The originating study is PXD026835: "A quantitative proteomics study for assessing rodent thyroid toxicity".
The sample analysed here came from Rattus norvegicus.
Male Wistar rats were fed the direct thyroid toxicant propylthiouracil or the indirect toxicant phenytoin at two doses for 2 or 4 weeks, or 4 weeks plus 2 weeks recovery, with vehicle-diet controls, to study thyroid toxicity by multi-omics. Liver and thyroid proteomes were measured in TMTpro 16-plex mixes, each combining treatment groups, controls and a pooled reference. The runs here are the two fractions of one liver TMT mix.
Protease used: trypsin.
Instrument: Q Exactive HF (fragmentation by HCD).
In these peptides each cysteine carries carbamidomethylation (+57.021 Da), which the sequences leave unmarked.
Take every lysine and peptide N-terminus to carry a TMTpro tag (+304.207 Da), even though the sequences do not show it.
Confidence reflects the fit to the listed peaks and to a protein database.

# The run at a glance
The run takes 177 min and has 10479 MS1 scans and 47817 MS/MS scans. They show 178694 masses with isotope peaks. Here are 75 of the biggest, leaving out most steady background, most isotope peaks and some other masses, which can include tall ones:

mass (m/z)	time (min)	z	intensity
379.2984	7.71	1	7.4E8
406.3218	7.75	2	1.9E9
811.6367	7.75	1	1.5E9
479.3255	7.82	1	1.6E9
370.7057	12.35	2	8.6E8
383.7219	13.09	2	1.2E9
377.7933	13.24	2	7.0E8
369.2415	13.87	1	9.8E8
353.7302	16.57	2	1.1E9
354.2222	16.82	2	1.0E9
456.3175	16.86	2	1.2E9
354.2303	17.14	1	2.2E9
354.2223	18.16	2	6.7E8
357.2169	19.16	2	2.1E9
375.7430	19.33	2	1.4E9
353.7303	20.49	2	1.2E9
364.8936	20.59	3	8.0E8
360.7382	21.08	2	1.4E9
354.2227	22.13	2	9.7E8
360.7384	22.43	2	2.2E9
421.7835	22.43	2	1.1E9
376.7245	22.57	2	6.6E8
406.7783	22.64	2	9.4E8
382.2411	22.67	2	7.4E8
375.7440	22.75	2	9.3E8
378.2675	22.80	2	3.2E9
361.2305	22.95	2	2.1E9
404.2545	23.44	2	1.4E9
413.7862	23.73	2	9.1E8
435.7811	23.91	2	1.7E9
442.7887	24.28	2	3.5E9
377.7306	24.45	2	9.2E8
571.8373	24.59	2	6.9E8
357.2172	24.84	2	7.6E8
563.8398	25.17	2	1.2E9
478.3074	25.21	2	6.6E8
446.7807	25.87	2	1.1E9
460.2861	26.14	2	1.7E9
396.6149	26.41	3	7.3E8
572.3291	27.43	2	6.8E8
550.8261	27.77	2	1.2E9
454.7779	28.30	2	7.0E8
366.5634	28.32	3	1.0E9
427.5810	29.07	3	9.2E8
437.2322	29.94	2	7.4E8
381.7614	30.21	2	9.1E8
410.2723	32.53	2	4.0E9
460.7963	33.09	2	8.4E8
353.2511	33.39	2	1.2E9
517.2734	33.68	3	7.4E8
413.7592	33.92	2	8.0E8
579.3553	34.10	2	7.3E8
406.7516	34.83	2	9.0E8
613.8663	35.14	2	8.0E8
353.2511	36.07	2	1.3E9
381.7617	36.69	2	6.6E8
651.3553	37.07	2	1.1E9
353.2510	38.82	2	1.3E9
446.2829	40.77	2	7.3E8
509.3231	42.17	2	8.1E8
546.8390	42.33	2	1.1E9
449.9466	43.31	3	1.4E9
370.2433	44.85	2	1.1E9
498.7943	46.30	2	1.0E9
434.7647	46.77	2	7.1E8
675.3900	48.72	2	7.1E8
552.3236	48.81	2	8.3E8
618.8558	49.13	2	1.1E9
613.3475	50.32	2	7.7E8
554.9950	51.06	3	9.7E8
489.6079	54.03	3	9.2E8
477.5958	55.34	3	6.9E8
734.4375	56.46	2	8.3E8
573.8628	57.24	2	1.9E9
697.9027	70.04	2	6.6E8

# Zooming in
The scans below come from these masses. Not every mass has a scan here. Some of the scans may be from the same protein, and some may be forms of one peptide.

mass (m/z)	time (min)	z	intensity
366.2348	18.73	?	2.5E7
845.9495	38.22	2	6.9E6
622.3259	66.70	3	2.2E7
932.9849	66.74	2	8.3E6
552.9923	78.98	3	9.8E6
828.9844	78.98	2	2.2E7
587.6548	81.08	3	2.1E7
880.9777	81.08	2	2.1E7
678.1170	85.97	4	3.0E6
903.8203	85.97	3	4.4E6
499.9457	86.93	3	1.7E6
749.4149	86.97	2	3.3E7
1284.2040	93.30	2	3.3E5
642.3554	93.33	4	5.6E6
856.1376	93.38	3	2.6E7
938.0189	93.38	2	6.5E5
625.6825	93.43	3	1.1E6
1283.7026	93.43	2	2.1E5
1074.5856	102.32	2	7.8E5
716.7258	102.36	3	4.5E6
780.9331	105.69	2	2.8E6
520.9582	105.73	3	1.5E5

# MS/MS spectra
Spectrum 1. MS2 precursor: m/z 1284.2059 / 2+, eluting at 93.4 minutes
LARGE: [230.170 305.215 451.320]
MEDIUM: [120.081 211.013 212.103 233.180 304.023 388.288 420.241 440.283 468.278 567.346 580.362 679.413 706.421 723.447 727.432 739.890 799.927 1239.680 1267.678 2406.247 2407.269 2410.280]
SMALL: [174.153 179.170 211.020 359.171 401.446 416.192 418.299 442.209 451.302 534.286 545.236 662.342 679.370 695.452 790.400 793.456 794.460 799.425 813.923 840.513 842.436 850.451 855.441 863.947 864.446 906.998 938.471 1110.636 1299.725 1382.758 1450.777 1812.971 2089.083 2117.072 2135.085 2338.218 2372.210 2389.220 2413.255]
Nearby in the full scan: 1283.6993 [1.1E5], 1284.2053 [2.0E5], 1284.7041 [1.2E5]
First choice: YVRPGGGFEPNFTLFEK selected as M+1 [0.99]
From: Glutathione peroxidase 1 (Gpx1, P04041)
Assigned peaks: 451.320 -> y1, 305.215 -> tag ion, 468.278 -> b1, 1239.680 -> a9, 706.421 -> b3-NH3, 727.432 -> y3, 580.362 -> y2, 723.447 -> b3, 739.890 -> b11(2+), 567.346 -> b2, 1267.678 -> b9, 212.103 -> int PGG, 120.081 -> F immonium, 440.283 -> a1, 864.446 -> b13(2+) M+1, 359.171 -> int PNF, 863.947 -> b13(2+), 840.513 -> y4, 695.452 -> a3, 855.441 -> b13-NH3(2+), 545.236 -> int PGGGFE, 416.192 -> int PGGGF, 1299.725 -> y8

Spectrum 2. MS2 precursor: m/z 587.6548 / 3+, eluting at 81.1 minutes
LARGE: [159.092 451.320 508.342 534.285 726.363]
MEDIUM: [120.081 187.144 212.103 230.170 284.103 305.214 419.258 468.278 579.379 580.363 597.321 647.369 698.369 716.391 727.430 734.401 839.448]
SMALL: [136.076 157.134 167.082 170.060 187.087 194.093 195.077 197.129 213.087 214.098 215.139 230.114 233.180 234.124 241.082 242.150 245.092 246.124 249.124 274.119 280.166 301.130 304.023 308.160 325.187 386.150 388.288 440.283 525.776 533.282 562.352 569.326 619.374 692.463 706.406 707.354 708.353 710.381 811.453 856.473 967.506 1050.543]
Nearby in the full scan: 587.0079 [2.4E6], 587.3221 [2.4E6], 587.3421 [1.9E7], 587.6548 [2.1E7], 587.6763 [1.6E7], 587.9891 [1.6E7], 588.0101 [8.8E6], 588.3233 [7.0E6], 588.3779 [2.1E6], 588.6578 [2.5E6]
First choice: NDISWNFEK [0.99]
From: Glutathione peroxidase 1 (Gpx1, P04041)
Assigned peaks: 159.092 -> W immonium, 534.285 -> b2, 451.320 -> y1, 120.081 -> F immonium, 734.401 -> b4, 647.369 -> b3, 580.363 -> y2, 716.391 -> b4-H2O, 305.214 -> tag ion, 419.258 -> b1, 727.430 -> y3, 246.124 -> int SW-CO, 562.352 -> y2-H2O, 274.119 -> int SW, 619.374 -> a3, 706.406 -> a4, 301.130 -> int WN

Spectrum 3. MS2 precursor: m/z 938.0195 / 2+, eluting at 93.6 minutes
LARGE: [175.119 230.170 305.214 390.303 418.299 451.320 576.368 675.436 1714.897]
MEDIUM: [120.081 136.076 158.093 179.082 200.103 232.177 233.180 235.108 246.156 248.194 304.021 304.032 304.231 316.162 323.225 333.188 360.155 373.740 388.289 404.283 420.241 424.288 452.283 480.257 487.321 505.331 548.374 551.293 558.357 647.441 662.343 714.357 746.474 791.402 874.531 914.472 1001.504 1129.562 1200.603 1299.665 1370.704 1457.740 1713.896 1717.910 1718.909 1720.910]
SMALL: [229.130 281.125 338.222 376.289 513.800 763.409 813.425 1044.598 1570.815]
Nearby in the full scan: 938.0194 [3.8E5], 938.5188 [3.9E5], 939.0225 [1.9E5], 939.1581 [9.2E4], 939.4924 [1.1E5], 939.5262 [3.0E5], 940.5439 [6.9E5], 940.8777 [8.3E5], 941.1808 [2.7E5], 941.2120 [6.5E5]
First choice: LSAVAQSTVYAFSAR [0.99]
From: Glutathione peroxidase 1 (Gpx1, P04041)
Assigned peaks: 305.214 -> tag ion, 418.299 -> b1, 390.303 -> a1, 175.119 -> y1, 675.436 -> b4, 576.368 -> b3, 505.331 -> b2, 1457.740 -> y14, 120.081 -> F immonium, 1200.603 -> y11, 746.474 -> b5, 136.076 -> Y immonium, 647.441 -> a4, 1001.504 -> y9, 548.374 -> a3, 158.093 -> y1-NH3, 1299.665 -> y12, 714.357 -> y6, 200.103 -> int AQ, 558.357 -> b3-H2O, 333.188 -> y3, 551.293 -> y5, 480.257 -> y4, 235.108 -> int YA, 316.162 -> y3-NH3, 1370.704 -> y13, 914.472 -> y8, 1129.562 -> y10, 874.531 -> b6, 246.156 -> y2, 487.321 -> b2-H2O, 229.130 -> y2-NH3, 1044.598 -> b8-H2O, 813.425 -> y7

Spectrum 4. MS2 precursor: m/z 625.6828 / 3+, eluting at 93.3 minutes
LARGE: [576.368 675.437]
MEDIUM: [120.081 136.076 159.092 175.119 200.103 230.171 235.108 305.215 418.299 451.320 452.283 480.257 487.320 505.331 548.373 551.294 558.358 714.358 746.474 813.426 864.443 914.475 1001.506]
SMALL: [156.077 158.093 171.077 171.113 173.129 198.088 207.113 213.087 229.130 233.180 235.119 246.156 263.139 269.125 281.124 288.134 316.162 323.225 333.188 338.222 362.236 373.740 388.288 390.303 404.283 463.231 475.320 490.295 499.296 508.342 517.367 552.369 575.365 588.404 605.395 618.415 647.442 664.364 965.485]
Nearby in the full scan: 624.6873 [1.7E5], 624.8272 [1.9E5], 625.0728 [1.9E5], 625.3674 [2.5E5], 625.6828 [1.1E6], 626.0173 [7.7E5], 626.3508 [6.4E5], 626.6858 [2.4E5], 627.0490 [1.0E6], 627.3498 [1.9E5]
Same neutral mass as scan 3, in a different charge state and at about the same time. The peaks in common include scan 3's y2, y3, y4, y5, y6, y7, y8 and y9.
First choice: LSAVAQSTVYAFSAR [0.99]
From: Glutathione peroxidase 1 (Gpx1, P04041)
Assigned peaks: 576.368 -> b3, 675.437 -> b4, 714.358 -> y6, 120.081 -> F immonium, 505.331 -> b2, 746.474 -> b5, 136.076 -> Y immonium, 175.119 -> y1, 418.299 -> b1, 551.294 -> y5, 813.426 -> y7, 1001.506 -> y9, 558.358 -> b3-H2O, 305.215 -> tag ion, 480.257 -> y4, 914.475 -> y8, 200.103 -> int AQ, 548.373 -> a3, 487.320 -> b2-H2O, 235.108 -> int YA, 158.093 -> y1-NH3, 647.442 -> a4, 316.162 -> y3-NH3, 171.113 -> int AV, 263.139 -> int VY, 390.303 -> a1, 333.188 -> y3, 463.231 -> y4-NH3, 246.156 -> y2, 207.113 -> int YA-CO, 229.130 -> y2-NH3

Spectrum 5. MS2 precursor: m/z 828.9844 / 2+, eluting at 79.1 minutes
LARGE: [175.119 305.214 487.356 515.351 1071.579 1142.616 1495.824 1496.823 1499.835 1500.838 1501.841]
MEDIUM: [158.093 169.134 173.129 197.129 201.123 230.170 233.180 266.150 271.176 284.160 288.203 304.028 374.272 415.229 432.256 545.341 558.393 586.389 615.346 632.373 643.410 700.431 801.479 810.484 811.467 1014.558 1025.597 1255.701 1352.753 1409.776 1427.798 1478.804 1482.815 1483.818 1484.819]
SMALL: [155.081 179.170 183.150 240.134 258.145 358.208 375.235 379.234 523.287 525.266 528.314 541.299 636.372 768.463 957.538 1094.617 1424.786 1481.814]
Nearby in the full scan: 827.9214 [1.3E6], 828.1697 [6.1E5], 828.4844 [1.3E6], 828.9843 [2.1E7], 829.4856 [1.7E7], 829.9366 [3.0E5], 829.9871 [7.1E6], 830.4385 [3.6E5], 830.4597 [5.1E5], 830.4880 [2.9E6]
First choice: PLAGGEPVSLGSLR [0.99]
From: Glutathione peroxidase 1 (Gpx1, P04041)
Assigned peaks: 515.351 -> b2, 305.214 -> tag ion, 175.119 -> y1, 1071.579 -> y11, 1142.616 -> y12, 487.356 -> a2, 586.389 -> b3, 284.160 -> int PVS, 169.134 -> int PV-CO, 700.431 -> b5, 632.373 -> y6, 1014.558 -> y10, 1255.701 -> y13, 432.256 -> y4, 266.150 -> int PVS-H2O, 545.341 -> y5, 643.410 -> b4, 811.467 -> b6-H2O, 271.176 -> y2-NH3, 173.129 -> int SL-CO, 158.093 -> y1-NH3, 197.129 -> int PV, 415.229 -> y4-NH3, 810.484 -> y8-H2O, 558.393 -> a3, 201.123 -> int SL, 288.203 -> y2, 374.272 -> a1, 1025.597 -> b8, 615.346 -> y6-NH3, 240.134 -> int SLG-H2O, 957.538 -> y9, 375.235 -> y3, 528.314 -> y5-NH3, 258.145 -> int SLG, 358.208 -> y3-NH3, 541.299 -> int PVSLGS, 1094.617 -> b9-H2O

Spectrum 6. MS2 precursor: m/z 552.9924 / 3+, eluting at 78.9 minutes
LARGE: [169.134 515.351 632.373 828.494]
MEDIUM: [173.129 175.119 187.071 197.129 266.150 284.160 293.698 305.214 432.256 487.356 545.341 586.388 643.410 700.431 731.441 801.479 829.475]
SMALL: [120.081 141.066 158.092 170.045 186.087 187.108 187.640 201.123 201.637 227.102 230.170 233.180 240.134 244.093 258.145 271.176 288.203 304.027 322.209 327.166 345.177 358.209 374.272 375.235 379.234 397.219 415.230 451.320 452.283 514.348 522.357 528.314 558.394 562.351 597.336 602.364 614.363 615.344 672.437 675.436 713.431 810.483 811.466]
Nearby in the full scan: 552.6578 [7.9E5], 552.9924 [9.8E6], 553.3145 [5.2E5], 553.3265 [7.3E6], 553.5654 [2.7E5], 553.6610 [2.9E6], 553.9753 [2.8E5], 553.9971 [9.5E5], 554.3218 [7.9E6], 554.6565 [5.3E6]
The same neutral mass as scan 5, at another charge and at about the same time. Recurring here: that scan's b4, b5, y1, y2, y3, y4, y5 and y6.
First choice: PLAGGEPVSLGSLR [0.99]
From: Glutathione peroxidase 1 (Gpx1, P04041)
Assigned peaks: 632.373 -> y6, 515.351 -> b2, 169.134 -> int PV-CO, 828.494 -> y8, 700.431 -> b5, 586.388 -> b3, 731.441 -> y7, 305.214 -> tag ion, 432.256 -> y4, 487.356 -> a2, 175.119 -> y1, 829.475 -> b6, 643.410 -> b4, 545.341 -> y5, 197.129 -> int PV, 187.071 -> int GE, 284.160 -> int PVS, 801.479 -> a6, 173.129 -> int SL-CO, 266.150 -> int PVS-H2O, 244.093 -> int GGE, 558.394 -> a3, 201.123 -> int SL, 271.176 -> y2-NH3, 415.230 -> y4-NH3, 158.092 -> y1-NH3, 240.134 -> int SLG-H2O, 374.272 -> a1, 258.145 -> int SLG, 810.483 -> y8-H2O, 615.344 -> y6-NH3, 288.203 -> y2, 345.177 -> int SLGS, 811.466 -> b6-H2O, 187.108 -> int VS, 186.087 -> int AGG, 375.235 -> y3, 358.209 -> y3-NH3, 713.431 -> y7-H2O, 614.363 -> y6-H2O, 672.437 -> a5, 528.314 -> y5-NH3, 227.102 -> int EP

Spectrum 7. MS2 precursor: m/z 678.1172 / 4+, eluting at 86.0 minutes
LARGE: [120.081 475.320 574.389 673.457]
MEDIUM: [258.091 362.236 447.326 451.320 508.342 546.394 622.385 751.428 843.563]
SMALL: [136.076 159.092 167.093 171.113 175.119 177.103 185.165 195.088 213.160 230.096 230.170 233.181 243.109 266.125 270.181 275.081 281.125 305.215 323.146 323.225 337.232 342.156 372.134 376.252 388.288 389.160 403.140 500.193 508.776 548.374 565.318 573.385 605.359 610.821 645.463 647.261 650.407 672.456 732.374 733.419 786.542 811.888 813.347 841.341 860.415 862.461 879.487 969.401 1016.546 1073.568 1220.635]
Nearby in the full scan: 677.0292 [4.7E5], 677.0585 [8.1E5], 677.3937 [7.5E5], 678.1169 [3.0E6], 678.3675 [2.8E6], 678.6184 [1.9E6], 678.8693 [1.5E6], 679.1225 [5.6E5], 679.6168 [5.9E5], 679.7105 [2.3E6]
First choice: GLVVLGFPCNQFGHQENGK [0.99]
From: Glutathione peroxidase 1 (Gpx1, P04041)
Assigned peaks: 574.389 -> b3, 673.457 -> b4, 120.081 -> F immonium, 475.320 -> b2, 843.563 -> b6, 362.236 -> b1, 451.320 -> y1, 258.091 -> int PC, 508.342 -> y2, 546.394 -> a3, 447.326 -> a2, 622.385 -> y3, 751.428 -> y4, 786.542 -> b5, 230.096 -> int PC-CO, 305.215 -> tag ion, 500.193 -> int PCNQ, 372.134 -> int PCN, 645.463 -> a4, 879.487 -> y5, 862.461 -> y5-NH3, 1073.568 -> y7, 860.415 -> y12(2+), 195.088 -> int GH, 403.140 -> int CNQ, 213.160 -> int LV, 275.081 -> int CN, 1016.546 -> y6, 508.776 -> y6(2+), 171.113 -> int LG, 185.165 -> int LV-CO, 270.181 -> int VLG, 243.109 -> int NQ, 167.093 -> int GH-CO, 733.419 -> y4-H2O, 811.888 -> y11(2+), 266.125 -> int HQ, 610.821 -> y8(2+), 342.156 -> int FGH, 605.359 -> y3-NH3, 323.146 -> int GHQ, 1220.635 -> y8, 647.261 -> int PCNQF

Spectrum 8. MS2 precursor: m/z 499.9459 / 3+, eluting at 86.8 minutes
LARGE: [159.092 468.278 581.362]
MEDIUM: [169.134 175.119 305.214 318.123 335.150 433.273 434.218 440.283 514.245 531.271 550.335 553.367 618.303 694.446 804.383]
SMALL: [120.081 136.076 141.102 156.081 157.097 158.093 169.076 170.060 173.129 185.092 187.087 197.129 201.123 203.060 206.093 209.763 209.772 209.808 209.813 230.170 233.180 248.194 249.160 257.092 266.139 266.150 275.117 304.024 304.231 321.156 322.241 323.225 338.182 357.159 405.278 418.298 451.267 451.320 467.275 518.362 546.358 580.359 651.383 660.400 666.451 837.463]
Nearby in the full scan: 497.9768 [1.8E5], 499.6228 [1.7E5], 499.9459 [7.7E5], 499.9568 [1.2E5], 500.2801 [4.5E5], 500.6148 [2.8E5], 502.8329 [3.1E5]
First choice: YIIWSPVCR [0.99]
From: Glutathione peroxidase 1 (Gpx1, P04041)
Assigned peaks: 159.092 -> W immonium, 468.278 -> b1, 581.362 -> b2, 531.271 -> y4, 618.303 -> y5, 175.119 -> y1, 440.283 -> a1, 318.123 -> y2-NH3, 804.383 -> y6, 694.446 -> b3, 305.214 -> tag ion, 434.218 -> y3, 169.134 -> int PV-CO, 553.367 -> a2, 335.150 -> y2, 514.245 -> y4-NH3, 266.139 -> y4(2+), 136.076 -> Y immonium, 158.093 -> y1-NH3, 197.129 -> int PV, 185.092 -> int SP, 157.097 -> int SP-CO, 666.451 -> a3, 357.159 -> int PVC
Likely also present: QINWTVLYR [z=3] - 338.182 -> y2, 451.267 -> y3, 546.358 -> b2, 550.335 -> y4, 651.383 -> y5, 660.400 -> b3, 837.463 -> y6

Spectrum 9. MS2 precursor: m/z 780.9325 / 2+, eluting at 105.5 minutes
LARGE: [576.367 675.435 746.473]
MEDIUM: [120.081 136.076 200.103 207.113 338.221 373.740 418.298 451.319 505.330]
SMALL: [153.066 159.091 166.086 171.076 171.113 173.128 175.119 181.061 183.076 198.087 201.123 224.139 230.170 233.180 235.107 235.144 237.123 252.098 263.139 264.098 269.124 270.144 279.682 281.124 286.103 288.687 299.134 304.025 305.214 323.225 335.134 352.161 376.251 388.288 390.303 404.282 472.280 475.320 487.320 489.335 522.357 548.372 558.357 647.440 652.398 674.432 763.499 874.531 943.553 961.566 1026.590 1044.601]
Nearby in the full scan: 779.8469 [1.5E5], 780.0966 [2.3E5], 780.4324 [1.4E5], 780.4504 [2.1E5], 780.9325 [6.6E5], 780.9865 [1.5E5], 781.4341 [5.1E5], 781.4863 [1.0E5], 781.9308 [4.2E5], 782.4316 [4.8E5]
Compared with scan 3, this peptide measures about 314.17 Da lighter. Recurring here: that scan's b1, b2, b3, b4, b5 and b6. Moved by the same mass: that scan's y4 to 166.086 (y1 here), y5 to 237.123 (y2 here).
First choice: LSAVAQSTVYAF [0.99]
From: Glutathione peroxidase 1 (Gpx1, P04041)
Assigned peaks: 675.435 -> b4, 576.367 -> b3, 746.473 -> b5, 136.076 -> Y immonium, 200.103 -> int AQ, 418.298 -> b1, 207.113 -> int YA-CO, 120.081 -> F immonium, 505.330 -> b2, 874.531 -> b6, 305.214 -> tag ion, 235.107 -> int YA, 1044.601 -> b8-H2O, 166.086 -> y1, 647.440 -> a4, 558.357 -> b3-H2O, 548.372 -> a3, 237.123 -> y2, 390.303 -> a1, 235.144 -> int VY-CO, 943.553 -> b7-H2O, 263.139 -> int VY, 487.320 -> b2-H2O, 173.128 -> int TV-CO, 171.113 -> int AV, 961.566 -> b7, 201.123 -> int TV

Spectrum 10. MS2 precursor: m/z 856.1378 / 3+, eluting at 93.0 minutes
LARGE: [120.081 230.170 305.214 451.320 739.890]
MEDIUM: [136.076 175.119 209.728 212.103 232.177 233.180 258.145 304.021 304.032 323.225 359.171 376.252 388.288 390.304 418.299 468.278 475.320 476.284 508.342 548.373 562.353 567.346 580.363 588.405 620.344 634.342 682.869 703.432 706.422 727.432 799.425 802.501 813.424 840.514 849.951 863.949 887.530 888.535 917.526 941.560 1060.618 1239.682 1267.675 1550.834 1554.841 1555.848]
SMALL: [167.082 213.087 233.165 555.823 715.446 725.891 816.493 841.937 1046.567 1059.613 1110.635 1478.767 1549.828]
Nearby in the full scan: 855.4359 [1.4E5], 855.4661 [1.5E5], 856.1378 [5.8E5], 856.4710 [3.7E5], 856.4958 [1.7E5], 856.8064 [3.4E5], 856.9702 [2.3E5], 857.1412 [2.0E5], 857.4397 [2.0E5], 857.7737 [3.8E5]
First choice: YVRPGGGFEPNFTLFEK [0.99]
From: Glutathione peroxidase 1 (Gpx1, P04041)
Assigned peaks: 451.320 -> y1, 305.214 -> tag ion, 120.081 -> F immonium, 739.890 -> b11(2+), 727.432 -> y3, 1239.682 -> a9, 580.363 -> y2, 212.103 -> int PGG, 634.342 -> b9(2+), 1267.675 -> b9, 468.278 -> b1, 813.424 -> b12(2+), 706.422 -> b3-NH3, 863.949 -> b13(2+), 840.514 -> y4, 136.076 -> Y immonium, 682.869 -> b10(2+), 359.171 -> int PNF, 562.353 -> y2-H2O, 941.560 -> y5, 567.346 -> b2, 1478.767 -> b11

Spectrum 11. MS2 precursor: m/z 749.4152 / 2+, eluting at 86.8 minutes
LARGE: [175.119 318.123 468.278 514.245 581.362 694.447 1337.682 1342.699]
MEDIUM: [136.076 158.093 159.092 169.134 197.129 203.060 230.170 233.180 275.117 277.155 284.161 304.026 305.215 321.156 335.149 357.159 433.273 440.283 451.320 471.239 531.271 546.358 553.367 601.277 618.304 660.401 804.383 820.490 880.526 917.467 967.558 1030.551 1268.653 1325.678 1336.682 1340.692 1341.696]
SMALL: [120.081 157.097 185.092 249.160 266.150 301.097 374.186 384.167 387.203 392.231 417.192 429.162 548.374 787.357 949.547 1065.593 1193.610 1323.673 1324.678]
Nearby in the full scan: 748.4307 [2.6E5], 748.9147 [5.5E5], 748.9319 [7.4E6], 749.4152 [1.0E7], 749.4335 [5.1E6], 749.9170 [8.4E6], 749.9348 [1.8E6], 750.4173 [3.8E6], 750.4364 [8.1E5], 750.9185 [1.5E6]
Same neutral mass as scan 8, in a different charge state and at about the same time. Shared peaks include that scan's b1, b2, b3, y1, y2, y4, y5 and y6.
First choice: YIIWSPVCR [0.99]
From: Glutathione peroxidase 1 (Gpx1, P04041)
Assigned peaks: 175.119 -> y1, 468.278 -> b1, 581.362 -> b2, 318.123 -> y2-NH3, 514.245 -> y4-NH3, 694.447 -> b3, 440.283 -> a1, 531.271 -> y4, 159.092 -> W immonium, 305.215 -> tag ion, 618.304 -> y5, 804.383 -> y6, 917.467 -> y7, 136.076 -> Y immonium, 1030.551 -> y8, 169.134 -> int PV-CO, 158.093 -> y1-NH3, 357.159 -> int PVC, 601.277 -> y5-NH3, 335.149 -> y2, 197.129 -> int PV, 553.367 -> a2, 284.161 -> int SPV, 967.558 -> b5, 880.526 -> b4, 949.547 -> b5-H2O, 266.150 -> int SPV-H2O, 185.092 -> int SP, 417.192 -> y3-NH3, 787.357 -> y6-NH3, 157.097 -> int SP-CO, 387.203 -> int IWS

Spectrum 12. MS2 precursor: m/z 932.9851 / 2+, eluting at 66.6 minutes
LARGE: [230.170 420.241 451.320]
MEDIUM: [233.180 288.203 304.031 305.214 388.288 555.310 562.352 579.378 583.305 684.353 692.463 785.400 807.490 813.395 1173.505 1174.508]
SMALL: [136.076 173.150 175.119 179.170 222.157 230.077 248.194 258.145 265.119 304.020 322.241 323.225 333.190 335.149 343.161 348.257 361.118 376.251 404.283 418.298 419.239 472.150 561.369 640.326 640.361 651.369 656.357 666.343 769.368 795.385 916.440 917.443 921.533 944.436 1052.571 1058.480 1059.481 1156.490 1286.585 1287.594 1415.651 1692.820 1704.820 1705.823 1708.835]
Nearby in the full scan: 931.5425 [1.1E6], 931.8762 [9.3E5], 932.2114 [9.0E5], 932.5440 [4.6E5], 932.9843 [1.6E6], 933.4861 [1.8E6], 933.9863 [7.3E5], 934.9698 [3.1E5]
First choice: DYTEMNDLQK [0.99]
From: Glutathione peroxidase 1 (Gpx1, P04041)
Assigned peaks: 420.241 -> b1, 451.320 -> y1, 305.214 -> tag ion, 813.395 -> b4, 1174.508 -> b7 M+1, 692.463 -> y3, 583.305 -> b2, 1173.505 -> b7, 684.353 -> b3, 579.378 -> y2, 555.310 -> a2, 562.352 -> y2-NH3, 807.490 -> y4, 785.400 -> a4, 1059.481 -> b6 M+1, 944.436 -> b5, 795.385 -> b4-H2O, 921.533 -> y5, 1058.480 -> b6, 561.369 -> y2-H2O, 361.118 -> int MND, 1052.571 -> y6, 343.161 -> int NDL, 656.357 -> a3, 1286.585 -> b8, 666.343 -> b3-H2O, 230.077 -> int ND, 136.076 -> Y immonium, 916.440 -> a5, 265.119 -> int YT

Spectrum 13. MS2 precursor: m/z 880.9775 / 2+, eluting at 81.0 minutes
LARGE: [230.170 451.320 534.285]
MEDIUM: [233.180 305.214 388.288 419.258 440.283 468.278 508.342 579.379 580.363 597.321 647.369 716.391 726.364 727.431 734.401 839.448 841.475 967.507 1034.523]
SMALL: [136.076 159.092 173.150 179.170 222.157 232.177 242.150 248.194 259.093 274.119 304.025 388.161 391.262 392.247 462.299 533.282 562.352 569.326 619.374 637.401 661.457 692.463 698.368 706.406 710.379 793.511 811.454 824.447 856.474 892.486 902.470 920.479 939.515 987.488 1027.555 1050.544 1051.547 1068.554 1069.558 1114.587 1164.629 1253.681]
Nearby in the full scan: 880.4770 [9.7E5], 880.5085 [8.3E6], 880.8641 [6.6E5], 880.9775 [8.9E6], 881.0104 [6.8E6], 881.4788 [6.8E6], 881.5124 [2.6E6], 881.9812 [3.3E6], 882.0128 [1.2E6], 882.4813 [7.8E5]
The same neutral mass as scan 2, in a different charge state and at about the same time. Recurring here: scan 2's b1, b2, b3, b4, y1, y2 and y3.
First choice: NDISWNFEK [0.99]
From: Glutathione peroxidase 1 (Gpx1, P04041)
Assigned peaks: 534.285 -> b2, 451.320 -> y1, 305.214 -> tag ion, 647.369 -> b3, 734.401 -> b4, 419.258 -> b1, 727.431 -> y3, 841.475 -> y4, 580.363 -> y2, 1034.523 -> b6, 716.391 -> b4-H2O, 159.092 -> W immonium, 892.486 -> a5, 619.374 -> a3, 1114.587 -> y6, 706.406 -> a4, 1027.555 -> y5, 920.479 -> b5, 391.262 -> a1, 902.470 -> b5-H2O, 274.119 -> int SW, 562.352 -> y2-H2O, 388.161 -> int SWN, 824.447 -> y4-NH3
Likely also present: YEELQTLAGK [z=2] - 508.342 -> y2, 579.379 -> y3, 597.321 -> b2, 692.463 -> y4, 726.364 -> b3, 793.511 -> y5, 839.448 -> b4, 967.507 -> b5, 1068.554 -> b6

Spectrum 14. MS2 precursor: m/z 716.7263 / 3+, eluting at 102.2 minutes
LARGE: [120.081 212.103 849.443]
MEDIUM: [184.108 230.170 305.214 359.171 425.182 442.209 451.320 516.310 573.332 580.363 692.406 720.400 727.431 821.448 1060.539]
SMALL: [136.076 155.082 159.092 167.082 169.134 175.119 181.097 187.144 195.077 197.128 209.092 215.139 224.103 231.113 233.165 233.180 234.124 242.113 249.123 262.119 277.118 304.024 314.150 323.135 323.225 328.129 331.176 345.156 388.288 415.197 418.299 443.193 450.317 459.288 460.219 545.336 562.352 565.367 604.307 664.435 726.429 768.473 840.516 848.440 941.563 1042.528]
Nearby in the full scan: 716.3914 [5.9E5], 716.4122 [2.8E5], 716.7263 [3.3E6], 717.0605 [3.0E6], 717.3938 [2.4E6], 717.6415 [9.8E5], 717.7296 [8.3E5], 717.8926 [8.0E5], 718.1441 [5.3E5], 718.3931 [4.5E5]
Against scan 10, this peptide measures about 418.23 Da lighter. The peaks in common include scan 10's y1, y2, y3, y4 and y5. Shifted by that mass: scan 10's b9 to 849.443 (b6 here), b11 to 1060.539 (b8 here).
First choice: PGGGFEPNFTLFEK [0.99]
From: Glutathione peroxidase 1 (Gpx1, P04041)
Assigned peaks: 849.443 -> b6, 120.081 -> F immonium, 212.103 -> int PN, 451.320 -> y1, 720.400 -> b5, 573.332 -> b4, 727.431 -> y3, 580.363 -> y2, 821.448 -> a6, 692.406 -> a5, 305.214 -> tag ion, 1060.539 -> b8, 359.171 -> int PNF, 516.310 -> b3, 184.108 -> int PN-CO, 840.516 -> y4, 562.352 -> y2-H2O, 187.144 -> int TL-CO, 459.288 -> b2, 249.123 -> int FT, 941.563 -> y5, 277.118 -> int FE, 231.113 -> int FT-H2O, 215.139 -> int TL, 234.124 -> int NF-CO, 262.119 -> int NF, 197.128 -> int TL-H2O, 460.219 -> int PNFT, 545.336 -> a4, 1042.528 -> b8-H2O

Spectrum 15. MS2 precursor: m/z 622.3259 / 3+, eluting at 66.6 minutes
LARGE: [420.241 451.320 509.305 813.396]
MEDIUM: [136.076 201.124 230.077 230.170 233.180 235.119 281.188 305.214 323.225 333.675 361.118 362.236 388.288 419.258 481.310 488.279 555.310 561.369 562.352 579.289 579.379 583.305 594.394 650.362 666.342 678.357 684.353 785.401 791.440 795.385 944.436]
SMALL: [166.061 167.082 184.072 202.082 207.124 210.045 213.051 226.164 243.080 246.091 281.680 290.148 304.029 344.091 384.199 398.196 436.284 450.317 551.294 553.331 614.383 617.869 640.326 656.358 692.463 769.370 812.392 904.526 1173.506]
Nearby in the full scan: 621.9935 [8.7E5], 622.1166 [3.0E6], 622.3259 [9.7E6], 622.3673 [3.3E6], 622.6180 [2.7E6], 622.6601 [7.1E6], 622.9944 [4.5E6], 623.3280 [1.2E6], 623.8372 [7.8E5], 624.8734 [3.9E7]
Same neutral mass as scan 12, at another charge and at about the same time. Shared peaks include scan 12's b2, b3, b4, b5, b7, y1, y2 and y3.
First choice: DYTEMNDLQK [0.99]
From: Glutathione peroxidase 1 (Gpx1, P04041)
Assigned peaks: 451.320 -> y1, 813.396 -> b4, 420.241 -> b1, 579.379 -> y2, 684.353 -> b3, 583.305 -> b2, 562.352 -> y2-NH3, 666.342 -> b3-H2O, 305.214 -> tag ion, 785.401 -> a4, 230.077 -> int ND, 136.076 -> Y immonium, 361.118 -> int MND, 555.310 -> a2, 561.369 -> y2-H2O, 795.385 -> b4-H2O, 944.436 -> b5, 246.091 -> int MN, 1173.506 -> b7, 692.463 -> y3, 281.680 -> y2-NH3(2+), 656.358 -> a3, 202.082 -> int ND-CO, 226.164 -> y1(2+)

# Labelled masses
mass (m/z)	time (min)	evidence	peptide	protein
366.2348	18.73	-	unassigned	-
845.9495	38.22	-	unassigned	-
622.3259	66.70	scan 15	DYTEMNDLQK	Gpx1
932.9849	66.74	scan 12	DYTEMNDLQK	Gpx1
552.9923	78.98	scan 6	PLAGGEPVSLGSLR	Gpx1
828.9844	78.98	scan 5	PLAGGEPVSLGSLR	Gpx1
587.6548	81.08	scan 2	NDISWNFEK	Gpx1
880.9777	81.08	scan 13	NDISWNFEK	Gpx1
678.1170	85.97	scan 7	GLVVLGFPCNQFGHQENGK	Gpx1
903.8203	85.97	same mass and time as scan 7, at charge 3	GLVVLGFPCNQFGHQENGK	Gpx1
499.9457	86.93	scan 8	YIIWSPVCR	Gpx1
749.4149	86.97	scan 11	YIIWSPVCR	Gpx1
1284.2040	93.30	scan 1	YVRPGGGFEPNFTLFEK selected as M+1	Gpx1
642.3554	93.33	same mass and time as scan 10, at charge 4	YVRPGGGFEPNFTLFEK	Gpx1
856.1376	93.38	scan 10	YVRPGGGFEPNFTLFEK	Gpx1
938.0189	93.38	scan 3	LSAVAQSTVYAFSAR	Gpx1
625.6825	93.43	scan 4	LSAVAQSTVYAFSAR	Gpx1
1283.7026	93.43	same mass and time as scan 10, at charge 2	YVRPGGGFEPNFTLFEK	Gpx1
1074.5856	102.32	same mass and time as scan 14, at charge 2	PGGGFEPNFTLFEK	Gpx1
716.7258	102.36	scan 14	PGGGFEPNFTLFEK	Gpx1
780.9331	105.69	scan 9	LSAVAQSTVYAF	Gpx1
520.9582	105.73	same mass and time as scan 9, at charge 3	LSAVAQSTVYAF	Gpx1

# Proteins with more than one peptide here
- Scans 1, 2, 3, 4, 5, 6, 7, 8, 9, 10, 11, 12, 13, 14 and 15: 9 peptides of Glutathione peroxidase 1 (Gpx1, P04041). These scans cover residues 6-34, 53-62, 68-86, 96-112 and 147-164 of its 201 residues.